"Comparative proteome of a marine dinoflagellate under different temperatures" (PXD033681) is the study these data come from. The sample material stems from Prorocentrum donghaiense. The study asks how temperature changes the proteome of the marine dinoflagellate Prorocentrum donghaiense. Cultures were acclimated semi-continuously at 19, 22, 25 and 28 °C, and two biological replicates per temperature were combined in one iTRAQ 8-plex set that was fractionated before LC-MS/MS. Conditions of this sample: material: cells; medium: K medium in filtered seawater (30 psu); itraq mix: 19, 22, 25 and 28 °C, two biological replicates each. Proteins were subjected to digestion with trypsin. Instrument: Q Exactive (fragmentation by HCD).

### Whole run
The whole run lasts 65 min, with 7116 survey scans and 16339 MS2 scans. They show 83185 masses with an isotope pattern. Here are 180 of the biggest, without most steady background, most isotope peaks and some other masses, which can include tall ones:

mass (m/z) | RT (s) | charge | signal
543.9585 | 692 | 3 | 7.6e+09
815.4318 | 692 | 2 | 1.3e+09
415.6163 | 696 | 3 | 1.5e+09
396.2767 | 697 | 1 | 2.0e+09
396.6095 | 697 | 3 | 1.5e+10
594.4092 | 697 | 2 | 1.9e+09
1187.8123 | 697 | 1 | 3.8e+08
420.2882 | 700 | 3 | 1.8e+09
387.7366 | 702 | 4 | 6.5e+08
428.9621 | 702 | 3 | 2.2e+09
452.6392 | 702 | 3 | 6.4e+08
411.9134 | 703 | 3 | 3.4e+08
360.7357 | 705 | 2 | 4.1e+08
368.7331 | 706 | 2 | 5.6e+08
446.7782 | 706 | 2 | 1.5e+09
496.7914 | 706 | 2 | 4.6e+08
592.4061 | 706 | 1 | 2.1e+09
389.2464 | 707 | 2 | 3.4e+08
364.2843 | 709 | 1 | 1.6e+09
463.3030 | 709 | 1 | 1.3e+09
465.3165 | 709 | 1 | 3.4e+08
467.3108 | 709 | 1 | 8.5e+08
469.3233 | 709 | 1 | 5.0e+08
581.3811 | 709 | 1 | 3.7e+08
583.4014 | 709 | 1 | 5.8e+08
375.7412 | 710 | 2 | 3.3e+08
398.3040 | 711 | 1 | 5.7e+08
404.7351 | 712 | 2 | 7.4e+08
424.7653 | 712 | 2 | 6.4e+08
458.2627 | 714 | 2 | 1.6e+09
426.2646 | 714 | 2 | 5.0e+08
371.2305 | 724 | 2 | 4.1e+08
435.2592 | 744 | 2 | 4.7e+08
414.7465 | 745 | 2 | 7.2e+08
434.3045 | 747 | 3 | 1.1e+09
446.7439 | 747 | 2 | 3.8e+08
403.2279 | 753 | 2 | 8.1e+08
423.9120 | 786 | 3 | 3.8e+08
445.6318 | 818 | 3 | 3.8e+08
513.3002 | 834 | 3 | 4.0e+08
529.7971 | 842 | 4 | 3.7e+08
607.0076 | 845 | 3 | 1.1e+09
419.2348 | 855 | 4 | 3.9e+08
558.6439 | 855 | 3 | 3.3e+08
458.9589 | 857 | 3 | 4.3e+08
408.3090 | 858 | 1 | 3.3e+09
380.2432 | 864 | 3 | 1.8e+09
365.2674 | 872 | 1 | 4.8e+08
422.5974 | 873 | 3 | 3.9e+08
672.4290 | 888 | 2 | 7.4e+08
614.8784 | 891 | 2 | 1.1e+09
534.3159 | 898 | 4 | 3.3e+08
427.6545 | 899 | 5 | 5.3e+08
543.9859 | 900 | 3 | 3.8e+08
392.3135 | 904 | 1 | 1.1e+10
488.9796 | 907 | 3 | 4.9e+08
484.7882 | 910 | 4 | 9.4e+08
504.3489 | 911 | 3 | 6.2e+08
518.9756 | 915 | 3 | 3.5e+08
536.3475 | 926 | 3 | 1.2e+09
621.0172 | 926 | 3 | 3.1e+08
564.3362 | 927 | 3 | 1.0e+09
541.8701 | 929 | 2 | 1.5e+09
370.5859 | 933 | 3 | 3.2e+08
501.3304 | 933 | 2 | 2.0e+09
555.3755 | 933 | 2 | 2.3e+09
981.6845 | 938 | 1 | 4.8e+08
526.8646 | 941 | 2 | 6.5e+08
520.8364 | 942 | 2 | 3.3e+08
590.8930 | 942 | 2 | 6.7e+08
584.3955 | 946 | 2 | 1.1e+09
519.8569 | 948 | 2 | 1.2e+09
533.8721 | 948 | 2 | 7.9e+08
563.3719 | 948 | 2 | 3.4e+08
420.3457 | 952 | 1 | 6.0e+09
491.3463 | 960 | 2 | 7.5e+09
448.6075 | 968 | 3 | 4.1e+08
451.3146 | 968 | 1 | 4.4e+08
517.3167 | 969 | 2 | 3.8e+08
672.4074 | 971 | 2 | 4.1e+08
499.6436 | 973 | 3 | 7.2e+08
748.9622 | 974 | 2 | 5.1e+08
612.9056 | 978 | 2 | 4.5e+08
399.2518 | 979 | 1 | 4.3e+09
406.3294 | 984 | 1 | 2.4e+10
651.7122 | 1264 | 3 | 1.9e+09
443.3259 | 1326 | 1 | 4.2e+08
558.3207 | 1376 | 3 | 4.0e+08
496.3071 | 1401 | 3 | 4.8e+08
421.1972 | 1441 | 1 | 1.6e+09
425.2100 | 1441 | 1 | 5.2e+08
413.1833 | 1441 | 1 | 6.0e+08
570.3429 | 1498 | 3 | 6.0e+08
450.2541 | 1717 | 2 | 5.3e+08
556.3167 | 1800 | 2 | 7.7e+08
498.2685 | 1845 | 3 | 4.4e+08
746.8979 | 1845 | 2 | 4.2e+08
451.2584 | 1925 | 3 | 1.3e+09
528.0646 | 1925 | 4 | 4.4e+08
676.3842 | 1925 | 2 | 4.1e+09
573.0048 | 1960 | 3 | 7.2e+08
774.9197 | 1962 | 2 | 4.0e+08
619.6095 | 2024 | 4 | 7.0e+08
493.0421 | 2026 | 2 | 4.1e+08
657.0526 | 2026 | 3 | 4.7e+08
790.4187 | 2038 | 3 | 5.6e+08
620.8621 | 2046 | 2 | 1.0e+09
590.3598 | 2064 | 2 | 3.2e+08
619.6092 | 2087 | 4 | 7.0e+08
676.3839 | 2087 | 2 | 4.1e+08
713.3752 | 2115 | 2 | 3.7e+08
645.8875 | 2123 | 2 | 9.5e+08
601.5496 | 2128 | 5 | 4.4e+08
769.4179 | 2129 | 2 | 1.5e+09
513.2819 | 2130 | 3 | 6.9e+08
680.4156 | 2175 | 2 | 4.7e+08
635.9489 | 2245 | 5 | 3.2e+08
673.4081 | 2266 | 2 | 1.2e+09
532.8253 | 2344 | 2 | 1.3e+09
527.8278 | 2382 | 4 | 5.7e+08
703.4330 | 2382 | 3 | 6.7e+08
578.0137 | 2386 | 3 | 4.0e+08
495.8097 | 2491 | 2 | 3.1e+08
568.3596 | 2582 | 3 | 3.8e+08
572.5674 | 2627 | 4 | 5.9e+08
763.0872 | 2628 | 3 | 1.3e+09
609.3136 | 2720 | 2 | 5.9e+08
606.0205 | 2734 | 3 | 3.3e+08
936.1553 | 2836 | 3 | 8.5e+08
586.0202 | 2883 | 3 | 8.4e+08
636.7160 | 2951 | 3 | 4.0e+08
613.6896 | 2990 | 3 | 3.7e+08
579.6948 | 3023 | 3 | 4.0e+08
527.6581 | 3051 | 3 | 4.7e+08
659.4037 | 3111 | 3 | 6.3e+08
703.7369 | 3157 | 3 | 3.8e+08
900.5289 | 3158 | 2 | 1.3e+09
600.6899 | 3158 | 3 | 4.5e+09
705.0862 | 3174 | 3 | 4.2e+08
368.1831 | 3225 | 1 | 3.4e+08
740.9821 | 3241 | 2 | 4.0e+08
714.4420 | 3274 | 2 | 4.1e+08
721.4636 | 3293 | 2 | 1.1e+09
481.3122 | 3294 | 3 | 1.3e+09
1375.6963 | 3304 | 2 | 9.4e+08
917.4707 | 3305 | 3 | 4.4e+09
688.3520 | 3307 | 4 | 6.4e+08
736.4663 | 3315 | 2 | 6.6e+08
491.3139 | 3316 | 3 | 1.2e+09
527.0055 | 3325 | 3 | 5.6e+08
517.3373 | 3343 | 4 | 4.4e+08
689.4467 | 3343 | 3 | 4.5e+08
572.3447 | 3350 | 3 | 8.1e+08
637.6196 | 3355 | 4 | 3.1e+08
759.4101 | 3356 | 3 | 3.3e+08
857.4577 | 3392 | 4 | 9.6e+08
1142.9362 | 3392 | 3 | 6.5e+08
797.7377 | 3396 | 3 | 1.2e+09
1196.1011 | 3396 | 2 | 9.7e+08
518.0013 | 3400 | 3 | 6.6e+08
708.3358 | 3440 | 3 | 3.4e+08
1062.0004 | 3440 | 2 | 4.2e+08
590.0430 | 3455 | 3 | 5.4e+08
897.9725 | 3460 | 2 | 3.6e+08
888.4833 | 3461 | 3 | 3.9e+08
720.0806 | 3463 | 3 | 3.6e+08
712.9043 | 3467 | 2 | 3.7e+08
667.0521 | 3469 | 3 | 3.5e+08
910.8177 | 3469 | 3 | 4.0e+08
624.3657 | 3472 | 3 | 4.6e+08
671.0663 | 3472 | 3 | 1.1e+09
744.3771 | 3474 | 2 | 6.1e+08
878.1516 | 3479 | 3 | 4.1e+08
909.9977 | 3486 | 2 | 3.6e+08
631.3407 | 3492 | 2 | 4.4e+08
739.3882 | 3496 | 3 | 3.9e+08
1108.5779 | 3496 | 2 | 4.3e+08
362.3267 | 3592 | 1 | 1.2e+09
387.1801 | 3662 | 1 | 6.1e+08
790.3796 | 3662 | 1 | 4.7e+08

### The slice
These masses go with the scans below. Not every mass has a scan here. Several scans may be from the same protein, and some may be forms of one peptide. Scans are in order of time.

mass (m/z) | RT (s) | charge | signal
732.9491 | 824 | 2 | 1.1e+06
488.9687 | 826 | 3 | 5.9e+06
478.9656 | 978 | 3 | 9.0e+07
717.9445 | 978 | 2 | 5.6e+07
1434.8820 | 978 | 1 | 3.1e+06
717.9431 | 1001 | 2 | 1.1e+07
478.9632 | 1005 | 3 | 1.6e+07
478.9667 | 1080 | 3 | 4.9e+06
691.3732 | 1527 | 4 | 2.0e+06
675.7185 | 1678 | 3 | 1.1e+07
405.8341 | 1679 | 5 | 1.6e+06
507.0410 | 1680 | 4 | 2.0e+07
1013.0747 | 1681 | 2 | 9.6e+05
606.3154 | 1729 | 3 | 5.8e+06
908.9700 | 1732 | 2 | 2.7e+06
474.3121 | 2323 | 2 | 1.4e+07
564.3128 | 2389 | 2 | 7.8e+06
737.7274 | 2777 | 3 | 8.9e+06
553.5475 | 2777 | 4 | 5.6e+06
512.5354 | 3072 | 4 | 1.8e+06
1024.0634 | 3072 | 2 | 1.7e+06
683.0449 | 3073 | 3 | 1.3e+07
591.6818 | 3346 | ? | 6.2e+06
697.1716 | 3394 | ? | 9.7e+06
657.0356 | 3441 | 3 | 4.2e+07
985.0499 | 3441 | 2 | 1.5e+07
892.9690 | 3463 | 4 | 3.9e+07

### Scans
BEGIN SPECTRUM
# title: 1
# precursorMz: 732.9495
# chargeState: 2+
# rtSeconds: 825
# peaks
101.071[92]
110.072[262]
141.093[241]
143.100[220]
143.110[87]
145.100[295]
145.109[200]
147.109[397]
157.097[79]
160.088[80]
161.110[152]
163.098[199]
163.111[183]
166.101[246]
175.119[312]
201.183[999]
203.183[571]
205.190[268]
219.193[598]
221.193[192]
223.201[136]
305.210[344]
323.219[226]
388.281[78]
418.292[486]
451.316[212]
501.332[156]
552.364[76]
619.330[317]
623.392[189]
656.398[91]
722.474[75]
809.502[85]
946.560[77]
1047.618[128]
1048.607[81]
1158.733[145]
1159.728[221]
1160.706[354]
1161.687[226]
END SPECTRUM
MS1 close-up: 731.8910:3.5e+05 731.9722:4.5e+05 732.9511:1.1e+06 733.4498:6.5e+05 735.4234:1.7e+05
Labelled peaks: 110.072: immonium H; 305.210: tag ion; 418.292: b1; 451.316: y1; 501.332: b2-H2O; 552.364: y2; 623.392: y3; 656.398: b3; 722.474: y4; 809.502: y5; 946.560: y6; 1047.618: y7
Best candidate: (+304.21)-LTHSVATK(+304.21) [very high, 99%]
Source protein: methionine adenosyltransferase (PCOR1329_LOCUS9940, A0ABN9Q9A3, Prorocentrum cordatum)

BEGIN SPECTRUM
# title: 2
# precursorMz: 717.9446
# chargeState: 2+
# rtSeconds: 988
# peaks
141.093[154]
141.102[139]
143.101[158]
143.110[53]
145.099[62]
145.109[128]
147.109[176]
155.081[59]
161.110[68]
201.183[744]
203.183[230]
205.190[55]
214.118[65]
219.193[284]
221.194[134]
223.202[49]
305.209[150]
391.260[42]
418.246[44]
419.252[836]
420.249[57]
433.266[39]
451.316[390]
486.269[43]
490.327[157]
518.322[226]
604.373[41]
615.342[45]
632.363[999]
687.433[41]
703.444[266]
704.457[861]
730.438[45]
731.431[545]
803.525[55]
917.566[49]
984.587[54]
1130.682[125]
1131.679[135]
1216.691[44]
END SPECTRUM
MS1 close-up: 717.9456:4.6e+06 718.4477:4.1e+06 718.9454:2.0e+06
Labelled peaks: 155.081: PG internal; 214.118: VN internal; 305.209: tag ion; 391.260: a1; 419.252: b1; 451.316: y1; 490.327: a2; 518.322: b2; 604.373: a3; 615.342: b3-NH3; 632.363: b3; 687.433: y4-NH3; 704.457: y4; 731.431: b4; 803.525: y5; 917.566: y6
Best candidate: (+304.21)-NVNVPGVK(+304.21) [very high, 98%]
Source protein: Pyruvate kinase (PCOR1329_LOCUS84705, A0ABN9YED9, Prorocentrum cordatum)

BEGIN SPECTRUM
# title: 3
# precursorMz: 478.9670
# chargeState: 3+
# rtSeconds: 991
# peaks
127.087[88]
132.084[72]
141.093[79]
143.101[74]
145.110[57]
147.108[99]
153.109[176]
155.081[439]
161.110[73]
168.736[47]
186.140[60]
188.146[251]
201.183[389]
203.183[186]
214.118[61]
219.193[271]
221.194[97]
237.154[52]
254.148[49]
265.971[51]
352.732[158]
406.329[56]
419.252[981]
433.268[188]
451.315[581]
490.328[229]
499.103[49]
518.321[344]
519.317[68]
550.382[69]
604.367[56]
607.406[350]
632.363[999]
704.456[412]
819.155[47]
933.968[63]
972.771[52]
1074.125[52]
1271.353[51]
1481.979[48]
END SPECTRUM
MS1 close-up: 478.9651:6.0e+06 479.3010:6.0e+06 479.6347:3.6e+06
The same neutral mass as scan 2, at another charge and at about the same time. Shared peaks include scan 2's b1, b2, b3, y1 and y4.
Labelled peaks: 127.087: PG-CO internal; 155.081: PG internal; 214.118: VN internal; 254.148: VPG internal; 352.732: y4++; 419.252: b1; 451.315: y1; 490.328: a2; 518.321: b2; 550.382: y2; 604.367: a3; 607.406: y3; 632.363: b3; 704.456: y4
Best candidate: (+304.21)-NVNVPGVK(+304.21) [very high, 99%]
Source protein: Pyruvate kinase (PCOR1329_LOCUS84705, A0ABN9YED9, Prorocentrum cordatum)

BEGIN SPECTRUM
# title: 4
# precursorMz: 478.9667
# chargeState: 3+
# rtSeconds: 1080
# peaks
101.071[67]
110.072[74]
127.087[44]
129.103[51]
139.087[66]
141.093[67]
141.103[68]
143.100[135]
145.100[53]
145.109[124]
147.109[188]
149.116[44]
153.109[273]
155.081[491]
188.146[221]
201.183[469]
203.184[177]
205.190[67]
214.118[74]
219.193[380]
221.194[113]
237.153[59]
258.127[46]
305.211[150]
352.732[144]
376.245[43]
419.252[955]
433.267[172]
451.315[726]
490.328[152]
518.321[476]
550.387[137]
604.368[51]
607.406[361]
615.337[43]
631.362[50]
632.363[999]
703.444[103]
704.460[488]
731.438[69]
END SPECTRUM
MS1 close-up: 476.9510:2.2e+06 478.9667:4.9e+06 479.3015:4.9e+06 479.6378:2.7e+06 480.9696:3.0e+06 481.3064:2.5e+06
The same precursor as scan 3. Shared peaks include that scan's b1, b2, b3, y1, y2, y3, y4 and y4++.
Labelled peaks: 127.087: PG-CO internal; 155.081: PG internal; 214.118: VN internal; 305.211: tag ion; 352.732: y4++; 419.252: b1; 451.315: y1; 490.328: a2; 518.321: b2; 550.387: y2; 604.368: a3; 607.406: y3; 615.337: b3-NH3; 632.363: b3; 704.460: y4; 731.438: b4
Best candidate: (+304.21)-NVNVPGVK(+304.21) [very high, 99%]
Source protein: Pyruvate kinase (PCOR1329_LOCUS84705, A0ABN9YED9, Prorocentrum cordatum)

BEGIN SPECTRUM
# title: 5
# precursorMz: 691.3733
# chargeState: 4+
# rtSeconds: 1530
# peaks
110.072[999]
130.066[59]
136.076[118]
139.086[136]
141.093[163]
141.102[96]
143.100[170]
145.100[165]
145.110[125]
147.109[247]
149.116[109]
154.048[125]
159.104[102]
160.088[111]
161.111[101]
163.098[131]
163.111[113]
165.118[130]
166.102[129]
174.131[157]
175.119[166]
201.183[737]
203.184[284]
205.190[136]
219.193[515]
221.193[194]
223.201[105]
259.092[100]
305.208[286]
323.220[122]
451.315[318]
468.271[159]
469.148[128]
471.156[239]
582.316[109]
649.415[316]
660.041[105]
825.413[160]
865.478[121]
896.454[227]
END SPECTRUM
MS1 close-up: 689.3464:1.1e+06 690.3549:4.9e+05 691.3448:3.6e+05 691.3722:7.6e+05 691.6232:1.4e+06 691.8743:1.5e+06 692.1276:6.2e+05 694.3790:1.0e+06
Labelled peaks: 110.072: immonium H; 136.076: immonium Y; 305.208: tag ion; 451.315: y1; 468.271: b1; 582.316: b3; 649.415: y3; 825.413: b5; 865.478: y12++; 896.454: b6
Best candidate: (+304.21)-YGGWGAHGGGAFSGK(+304.21)DPTK(+304.21) [high, 90%]
Source protein: methionine adenosyltransferase (PCOR1329_LOCUS9940, A0ABN9Q9A3, Prorocentrum cordatum)

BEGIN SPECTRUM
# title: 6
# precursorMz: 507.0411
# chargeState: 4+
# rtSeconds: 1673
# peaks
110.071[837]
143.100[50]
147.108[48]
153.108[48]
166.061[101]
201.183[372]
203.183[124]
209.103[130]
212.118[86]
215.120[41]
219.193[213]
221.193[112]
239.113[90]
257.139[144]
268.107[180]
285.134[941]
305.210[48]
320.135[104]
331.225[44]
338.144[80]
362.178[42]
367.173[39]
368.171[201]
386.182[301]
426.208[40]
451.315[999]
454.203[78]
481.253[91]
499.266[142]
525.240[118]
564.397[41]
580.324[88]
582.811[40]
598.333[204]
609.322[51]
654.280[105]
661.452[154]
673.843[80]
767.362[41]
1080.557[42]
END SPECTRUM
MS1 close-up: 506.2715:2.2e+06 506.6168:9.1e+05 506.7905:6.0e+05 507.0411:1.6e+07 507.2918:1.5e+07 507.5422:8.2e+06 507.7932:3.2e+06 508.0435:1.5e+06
Labelled peaks: 110.071: immonium H; 209.103: HA internal; 239.113: HT internal; 257.139: a2; 285.134: b2; 305.210: tag ion; 320.135: HAE-H2O internal; 338.144: HAE internal; 367.173: TQH internal; 368.171: b3-H2O; 386.182: b3; 451.315: y1; 454.203: STQH internal; 481.253: b4-H2O; 499.266: b4; 564.397: y2; 580.324: b5-H2O; 582.811: b10++; 598.333: b5; 609.322: b11-H2O++; 661.452: y3; 673.843: b12-H2O++
Best candidate: FHTIVISTQHAEPLK(+304.21) [very high, 99%]
Source protein: methionine adenosyltransferase (PCOR1329_LOCUS9940, A0ABN9Q9A3, Prorocentrum cordatum)

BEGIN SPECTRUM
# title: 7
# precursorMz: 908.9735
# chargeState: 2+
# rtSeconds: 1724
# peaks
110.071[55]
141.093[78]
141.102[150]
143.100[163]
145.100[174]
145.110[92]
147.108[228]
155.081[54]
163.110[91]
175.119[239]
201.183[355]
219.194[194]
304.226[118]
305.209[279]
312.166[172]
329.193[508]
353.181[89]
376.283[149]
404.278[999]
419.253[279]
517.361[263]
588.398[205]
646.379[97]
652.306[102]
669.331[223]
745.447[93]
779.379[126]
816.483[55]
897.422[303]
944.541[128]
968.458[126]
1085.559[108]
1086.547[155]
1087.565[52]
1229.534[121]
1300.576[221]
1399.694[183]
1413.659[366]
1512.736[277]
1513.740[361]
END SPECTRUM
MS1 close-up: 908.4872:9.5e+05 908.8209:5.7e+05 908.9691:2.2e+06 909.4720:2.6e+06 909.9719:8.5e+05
Labelled peaks: 155.081: PG internal; 175.119: y1; 305.209: tag ion; 312.166: y3-NH3; 329.193: y3; 376.283: a1; 404.278: b1; 517.361: b2; 588.398: b3; 652.306: y7-NH3; 669.331: y7; 897.422: y9; 968.458: y10; 1229.534: y12; 1300.576: y13; 1413.659: y14
Best candidate: (+304.21)-VIAC(+57.02)TAPMPGGEPGR [very high, 99%]
Source protein: Histidinol dehydrogenase (PCOR1329_LOCUS54749, A0ABN9V5J4, Prorocentrum cordatum)

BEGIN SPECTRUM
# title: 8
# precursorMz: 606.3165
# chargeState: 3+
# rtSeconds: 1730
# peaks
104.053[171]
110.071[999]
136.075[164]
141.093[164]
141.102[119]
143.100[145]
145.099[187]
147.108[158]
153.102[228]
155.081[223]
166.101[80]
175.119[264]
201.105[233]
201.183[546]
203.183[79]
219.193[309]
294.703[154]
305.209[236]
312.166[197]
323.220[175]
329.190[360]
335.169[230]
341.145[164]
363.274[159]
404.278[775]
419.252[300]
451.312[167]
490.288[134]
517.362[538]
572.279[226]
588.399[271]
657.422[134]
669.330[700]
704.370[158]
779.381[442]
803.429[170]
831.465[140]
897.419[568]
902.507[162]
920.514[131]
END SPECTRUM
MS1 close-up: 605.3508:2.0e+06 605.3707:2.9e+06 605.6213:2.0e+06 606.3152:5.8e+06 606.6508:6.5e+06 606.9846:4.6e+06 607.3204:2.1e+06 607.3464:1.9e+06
Same neutral mass as scan 7, at another charge and at about the same time. Recurring here: scan 7's b1, b2, b3, y1, y3, y7 and y9.
Labelled peaks: 104.053: immonium M; 155.081: PG internal; 175.119: y1; 305.209: tag ion; 312.166: y3-NH3; 329.190: y3; 335.169: y7++; 341.145: PGGE internal; 404.278: b1; 517.362: b2; 572.279: y6; 588.399: b3; 669.330: y7; 831.465: b5-H2O; 897.419: y9; 902.507: b6-H2O; 920.514: b6
Best candidate: (+304.21)-VIAC(+57.02)TAPMPGGEPGR [very high, 99%]
Source protein: Histidinol dehydrogenase (PCOR1329_LOCUS54749, A0ABN9V5J4, Prorocentrum cordatum)

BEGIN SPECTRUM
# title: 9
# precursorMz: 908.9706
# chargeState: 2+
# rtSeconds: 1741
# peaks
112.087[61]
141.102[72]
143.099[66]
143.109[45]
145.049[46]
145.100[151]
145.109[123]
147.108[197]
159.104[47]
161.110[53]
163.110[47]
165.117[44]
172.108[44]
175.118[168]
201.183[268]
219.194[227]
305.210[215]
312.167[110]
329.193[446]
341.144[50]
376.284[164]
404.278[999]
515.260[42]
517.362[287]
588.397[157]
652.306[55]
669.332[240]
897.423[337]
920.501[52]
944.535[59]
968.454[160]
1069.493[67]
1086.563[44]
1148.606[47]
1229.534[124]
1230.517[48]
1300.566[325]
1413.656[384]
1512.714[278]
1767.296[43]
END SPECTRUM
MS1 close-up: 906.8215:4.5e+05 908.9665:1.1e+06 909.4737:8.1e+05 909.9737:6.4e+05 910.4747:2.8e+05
Same neutral mass as scan 8, in a different charge state and at about the same time. The peaks in common include that scan's b1, b2, b3, b6, y1, y3, y7 and y9.
Labelled peaks: 112.087: immonium R-NH3; 175.118: y1; 305.210: tag ion; 312.167: y3-NH3; 329.193: y3; 341.144: PGGE internal; 376.284: a1; 404.278: b1; 515.260: y5; 517.362: b2; 588.397: b3; 652.306: y7-NH3; 669.332: y7; 897.423: y9; 920.501: b6; 968.454: y10; 1069.493: y11; 1148.606: b8; 1229.534: y12; 1300.566: y13; 1413.656: y14
Best candidate: (+304.21)-VIAC(+57.02)TAPMPGGEPGR [very high, 99%]
Source protein: Histidinol dehydrogenase (PCOR1329_LOCUS54749, A0ABN9V5J4, Prorocentrum cordatum)

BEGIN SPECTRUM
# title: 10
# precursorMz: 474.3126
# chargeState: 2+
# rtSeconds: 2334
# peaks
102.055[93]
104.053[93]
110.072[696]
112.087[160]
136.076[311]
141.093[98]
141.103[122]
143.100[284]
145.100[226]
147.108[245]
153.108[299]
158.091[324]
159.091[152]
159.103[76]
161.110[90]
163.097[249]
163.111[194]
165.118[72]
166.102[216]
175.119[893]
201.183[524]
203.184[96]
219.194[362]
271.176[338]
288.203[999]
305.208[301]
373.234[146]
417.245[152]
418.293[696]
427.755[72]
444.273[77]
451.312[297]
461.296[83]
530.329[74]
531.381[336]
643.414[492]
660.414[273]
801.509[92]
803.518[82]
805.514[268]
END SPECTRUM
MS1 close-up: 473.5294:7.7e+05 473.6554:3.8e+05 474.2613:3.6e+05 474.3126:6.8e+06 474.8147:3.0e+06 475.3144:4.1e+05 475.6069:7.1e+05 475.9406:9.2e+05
Labelled peaks: nothing assigned
Best candidate: unassigned

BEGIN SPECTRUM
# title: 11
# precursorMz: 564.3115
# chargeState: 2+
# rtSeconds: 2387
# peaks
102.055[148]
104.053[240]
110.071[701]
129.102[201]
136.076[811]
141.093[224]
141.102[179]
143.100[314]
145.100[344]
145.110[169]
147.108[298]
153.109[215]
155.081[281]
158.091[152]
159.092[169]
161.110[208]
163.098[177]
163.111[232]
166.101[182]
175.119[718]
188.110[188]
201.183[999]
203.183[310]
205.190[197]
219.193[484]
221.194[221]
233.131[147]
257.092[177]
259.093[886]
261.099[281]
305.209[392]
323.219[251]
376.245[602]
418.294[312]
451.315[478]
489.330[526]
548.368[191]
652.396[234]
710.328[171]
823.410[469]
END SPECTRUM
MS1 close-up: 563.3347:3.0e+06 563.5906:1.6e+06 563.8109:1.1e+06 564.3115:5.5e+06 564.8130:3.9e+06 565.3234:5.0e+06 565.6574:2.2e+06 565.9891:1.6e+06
Labelled peaks: nothing assigned
Best candidate: no peptide assigned

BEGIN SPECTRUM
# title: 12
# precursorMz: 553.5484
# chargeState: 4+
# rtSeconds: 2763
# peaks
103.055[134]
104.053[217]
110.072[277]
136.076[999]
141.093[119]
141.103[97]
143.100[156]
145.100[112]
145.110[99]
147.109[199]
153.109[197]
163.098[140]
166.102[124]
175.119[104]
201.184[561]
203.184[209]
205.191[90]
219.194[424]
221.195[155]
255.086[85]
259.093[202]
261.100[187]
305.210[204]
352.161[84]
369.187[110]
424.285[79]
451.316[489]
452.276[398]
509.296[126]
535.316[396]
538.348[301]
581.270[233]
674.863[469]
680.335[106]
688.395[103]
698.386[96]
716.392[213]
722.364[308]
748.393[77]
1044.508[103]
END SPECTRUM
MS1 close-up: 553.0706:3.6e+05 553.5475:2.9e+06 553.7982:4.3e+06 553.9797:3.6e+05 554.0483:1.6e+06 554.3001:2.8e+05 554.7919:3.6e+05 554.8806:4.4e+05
Labelled peaks: 104.053: immonium M; 136.076: immonium Y; 305.210: tag ion; 369.187: PDR internal; 424.285: a1; 451.316: y1; 452.276: b1; 535.316: b2-H2O; 538.348: y2; 674.863: y9++; 680.335: PDRPDV internal; 688.395: a3; 698.386: b3-H2O; 716.392: b3; 722.364: b9++; 748.393: y10++
Best candidate: (+304.21)-FTYFPDRPDVMSK(+304.21) [very high, 99%]
Source protein: Aminopeptidase N (PCOR1329_LOCUS81230, A0ABN9XZG9, Prorocentrum cordatum)

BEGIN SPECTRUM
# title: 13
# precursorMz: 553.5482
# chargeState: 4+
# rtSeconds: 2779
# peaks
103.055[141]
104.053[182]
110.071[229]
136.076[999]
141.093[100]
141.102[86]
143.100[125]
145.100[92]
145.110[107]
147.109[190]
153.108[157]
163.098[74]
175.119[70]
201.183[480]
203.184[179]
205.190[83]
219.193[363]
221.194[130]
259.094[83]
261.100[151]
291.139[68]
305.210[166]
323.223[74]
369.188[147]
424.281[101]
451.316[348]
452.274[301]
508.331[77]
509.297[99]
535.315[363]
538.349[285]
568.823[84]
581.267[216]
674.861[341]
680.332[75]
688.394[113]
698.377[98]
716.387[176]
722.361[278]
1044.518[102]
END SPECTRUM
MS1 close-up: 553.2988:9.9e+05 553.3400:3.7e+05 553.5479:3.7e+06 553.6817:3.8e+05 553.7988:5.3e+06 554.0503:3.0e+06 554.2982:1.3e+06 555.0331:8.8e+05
Same precursor as scan 12 and at about the same time. Recurring here: scan 12's b1, b3, b9++, y1, y2 and y9++.
Labelled peaks: 104.053: immonium M; 136.076: immonium Y; 305.210: tag ion; 369.188: PDR internal; 424.281: a1; 451.316: y1; 452.274: b1; 535.315: b2-H2O; 538.349: y2; 568.823: y7++; 581.267: PDRPD internal; 674.861: y9++; 680.332: PDRPDV internal; 688.394: a3; 698.377: b3-H2O; 716.387: b3; 722.361: b9++
Best candidate: (+304.21)-FTYFPDRPDVMSK(+304.21) [very high, 99%]
Source protein: Aminopeptidase N (PCOR1329_LOCUS81230, A0ABN9XZG9, Prorocentrum cordatum)

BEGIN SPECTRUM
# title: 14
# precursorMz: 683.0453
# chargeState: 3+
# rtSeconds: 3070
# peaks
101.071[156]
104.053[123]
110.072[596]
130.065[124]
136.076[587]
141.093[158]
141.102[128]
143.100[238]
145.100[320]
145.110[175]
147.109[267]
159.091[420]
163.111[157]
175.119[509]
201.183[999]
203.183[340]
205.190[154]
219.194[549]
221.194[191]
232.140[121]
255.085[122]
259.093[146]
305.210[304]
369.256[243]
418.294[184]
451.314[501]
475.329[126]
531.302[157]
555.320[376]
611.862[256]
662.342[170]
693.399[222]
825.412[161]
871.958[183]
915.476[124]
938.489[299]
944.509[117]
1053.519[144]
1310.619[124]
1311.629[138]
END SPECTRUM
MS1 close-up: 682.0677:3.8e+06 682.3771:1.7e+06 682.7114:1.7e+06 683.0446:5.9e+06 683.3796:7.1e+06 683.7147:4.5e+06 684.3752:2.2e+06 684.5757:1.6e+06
Labelled peaks: 101.071: immonium Q; 104.053: immonium M; 136.076: immonium Y; 159.091: immonium W; 175.119: y1; 232.140: y2; 305.210: tag ion; 369.256: b1++; 531.302: y4; 555.320: b4++; 611.862: b5++; 662.342: y5; 693.399: b6++; 825.412: y6; 938.489: y7; 1053.519: y8; 1310.619: y10; 1311.629: y10 iso1
Best candidate: (+304.21)-K(+304.21)QEDLYMWLGR [very high, 99%]
Source protein: Brix domain-containing protein (PCOR1329_LOCUS30677, A0ABN9SLN5, Prorocentrum cordatum)

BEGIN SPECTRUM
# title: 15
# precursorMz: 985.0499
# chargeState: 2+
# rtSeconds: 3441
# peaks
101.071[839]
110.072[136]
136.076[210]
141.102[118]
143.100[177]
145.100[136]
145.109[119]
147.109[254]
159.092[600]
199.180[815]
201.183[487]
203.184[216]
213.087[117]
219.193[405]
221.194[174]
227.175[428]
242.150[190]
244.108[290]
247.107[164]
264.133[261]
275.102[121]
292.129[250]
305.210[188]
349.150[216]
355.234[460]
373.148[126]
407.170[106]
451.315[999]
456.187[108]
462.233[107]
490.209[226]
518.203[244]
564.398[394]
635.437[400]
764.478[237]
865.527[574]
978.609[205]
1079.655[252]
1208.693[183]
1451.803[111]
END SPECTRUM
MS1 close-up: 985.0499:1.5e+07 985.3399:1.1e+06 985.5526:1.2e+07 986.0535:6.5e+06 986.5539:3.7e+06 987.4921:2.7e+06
Labelled peaks: 101.071: immonium Q; 136.076: immonium Y; 159.092: immonium W; 199.180: a2; 227.175: b2; 242.150: IQ internal; 244.108: GW internal; 264.133: QY-CO internal; 292.129: QY internal; 305.210: tag ion; 349.150: QYG internal; 355.234: b3; 373.148: GWE internal; 407.170: YGW internal; 451.315: y1; 462.233: IQYG internal; 564.398: y2; 635.437: y3; 764.478: y4; 865.527: y5; 978.609: y6; 1079.655: y7; 1208.693: y8; 1451.803: y10
Best candidate: LIQYGWETITEALK(+304.21) [very high, 99%]
Source protein: Acetohydroxy-acid reductoisomerase (PCOR1329_LOCUS66283, A0ABN9WGG9, Prorocentrum cordatum)

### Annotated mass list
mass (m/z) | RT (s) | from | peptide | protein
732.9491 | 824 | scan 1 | (+304.21)-LTHSVATK(+304.21) | methionine adenosyltransferase (A0ABN9Q9A3)
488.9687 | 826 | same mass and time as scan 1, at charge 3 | (+304.21)-LTHSVATK(+304.21) | methionine adenosyltransferase (A0ABN9Q9A3)
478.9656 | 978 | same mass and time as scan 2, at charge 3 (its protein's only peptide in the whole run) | (+304.21)-NVNVPGVK(+304.21) | Pyruvate kinase (A0ABN9YED9) (rests on one peptide)
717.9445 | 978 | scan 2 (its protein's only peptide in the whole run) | (+304.21)-NVNVPGVK(+304.21) | Pyruvate kinase (A0ABN9YED9) (rests on one peptide)
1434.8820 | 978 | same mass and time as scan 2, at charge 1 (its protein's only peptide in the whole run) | (+304.21)-NVNVPGVK(+304.21) | Pyruvate kinase (A0ABN9YED9) (rests on one peptide)
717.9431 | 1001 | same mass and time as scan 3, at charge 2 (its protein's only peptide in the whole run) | (+304.21)-NVNVPGVK(+304.21) | Pyruvate kinase (A0ABN9YED9) (rests on one peptide)
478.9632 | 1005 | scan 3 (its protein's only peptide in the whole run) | (+304.21)-NVNVPGVK(+304.21) | Pyruvate kinase (A0ABN9YED9) (rests on one peptide)
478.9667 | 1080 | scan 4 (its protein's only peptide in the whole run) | (+304.21)-NVNVPGVK(+304.21) | Pyruvate kinase (A0ABN9YED9) (rests on one peptide)
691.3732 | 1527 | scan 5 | (+304.21)-YGGWGAHGGGAFSGK(+304.21)DPTK(+304.21) | methionine adenosyltransferase (A0ABN9Q9A3)
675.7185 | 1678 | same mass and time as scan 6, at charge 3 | FHTIVISTQHAEPLK(+304.21) | methionine adenosyltransferase (A0ABN9Q9A3)
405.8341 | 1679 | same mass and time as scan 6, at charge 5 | FHTIVISTQHAEPLK(+304.21) | methionine adenosyltransferase (A0ABN9Q9A3)
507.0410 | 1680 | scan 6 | FHTIVISTQHAEPLK(+304.21) | methionine adenosyltransferase (A0ABN9Q9A3)
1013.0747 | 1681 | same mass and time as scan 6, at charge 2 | FHTIVISTQHAEPLK(+304.21) | methionine adenosyltransferase (A0ABN9Q9A3)
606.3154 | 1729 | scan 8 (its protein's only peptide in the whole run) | (+304.21)-VIAC(+57.02)TAPMPGGEPGR | Histidinol dehydrogenase (A0ABN9V5J4) (rests on one peptide)
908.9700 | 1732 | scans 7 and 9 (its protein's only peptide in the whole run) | (+304.21)-VIAC(+57.02)TAPMPGGEPGR | Histidinol dehydrogenase (A0ABN9V5J4) (rests on one peptide)
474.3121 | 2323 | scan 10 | no label | -
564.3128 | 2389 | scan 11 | no label | -
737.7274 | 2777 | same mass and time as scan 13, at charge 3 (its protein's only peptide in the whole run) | (+304.21)-FTYFPDRPDVMSK(+304.21) | Aminopeptidase N (A0ABN9XZG9) (rests on one peptide)
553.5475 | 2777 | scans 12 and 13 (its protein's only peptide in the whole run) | (+304.21)-FTYFPDRPDVMSK(+304.21) | Aminopeptidase N (A0ABN9XZG9) (rests on one peptide)
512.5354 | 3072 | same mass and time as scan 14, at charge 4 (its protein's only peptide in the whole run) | (+304.21)-K(+304.21)QEDLYMWLGR | Brix domain-containing protein (A0ABN9SLN5) (rests on one peptide)
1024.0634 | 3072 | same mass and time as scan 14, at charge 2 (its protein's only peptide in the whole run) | (+304.21)-K(+304.21)QEDLYMWLGR | Brix domain-containing protein (A0ABN9SLN5) (rests on one peptide)
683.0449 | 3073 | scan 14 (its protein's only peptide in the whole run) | (+304.21)-K(+304.21)QEDLYMWLGR | Brix domain-containing protein (A0ABN9SLN5) (rests on one peptide)
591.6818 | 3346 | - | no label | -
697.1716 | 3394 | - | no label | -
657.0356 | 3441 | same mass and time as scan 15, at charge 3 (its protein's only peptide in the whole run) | LIQYGWETITEALK(+304.21) | Acetohydroxy-acid reductoisomerase (A0ABN9WGG9) (rests on one peptide)
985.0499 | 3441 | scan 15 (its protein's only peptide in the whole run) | LIQYGWETITEALK(+304.21) | Acetohydroxy-acid reductoisomerase (A0ABN9WGG9) (rests on one peptide)
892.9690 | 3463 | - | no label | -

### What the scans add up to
- Scans 1, 5 and 6: 3 peptides of methionine adenosyltransferase (PCOR1329_LOCUS9940, A0ABN9Q9A3, Prorocentrum cordatum). These scans cover residues 204-211, 253-267 and 353-371 of its 984 residues.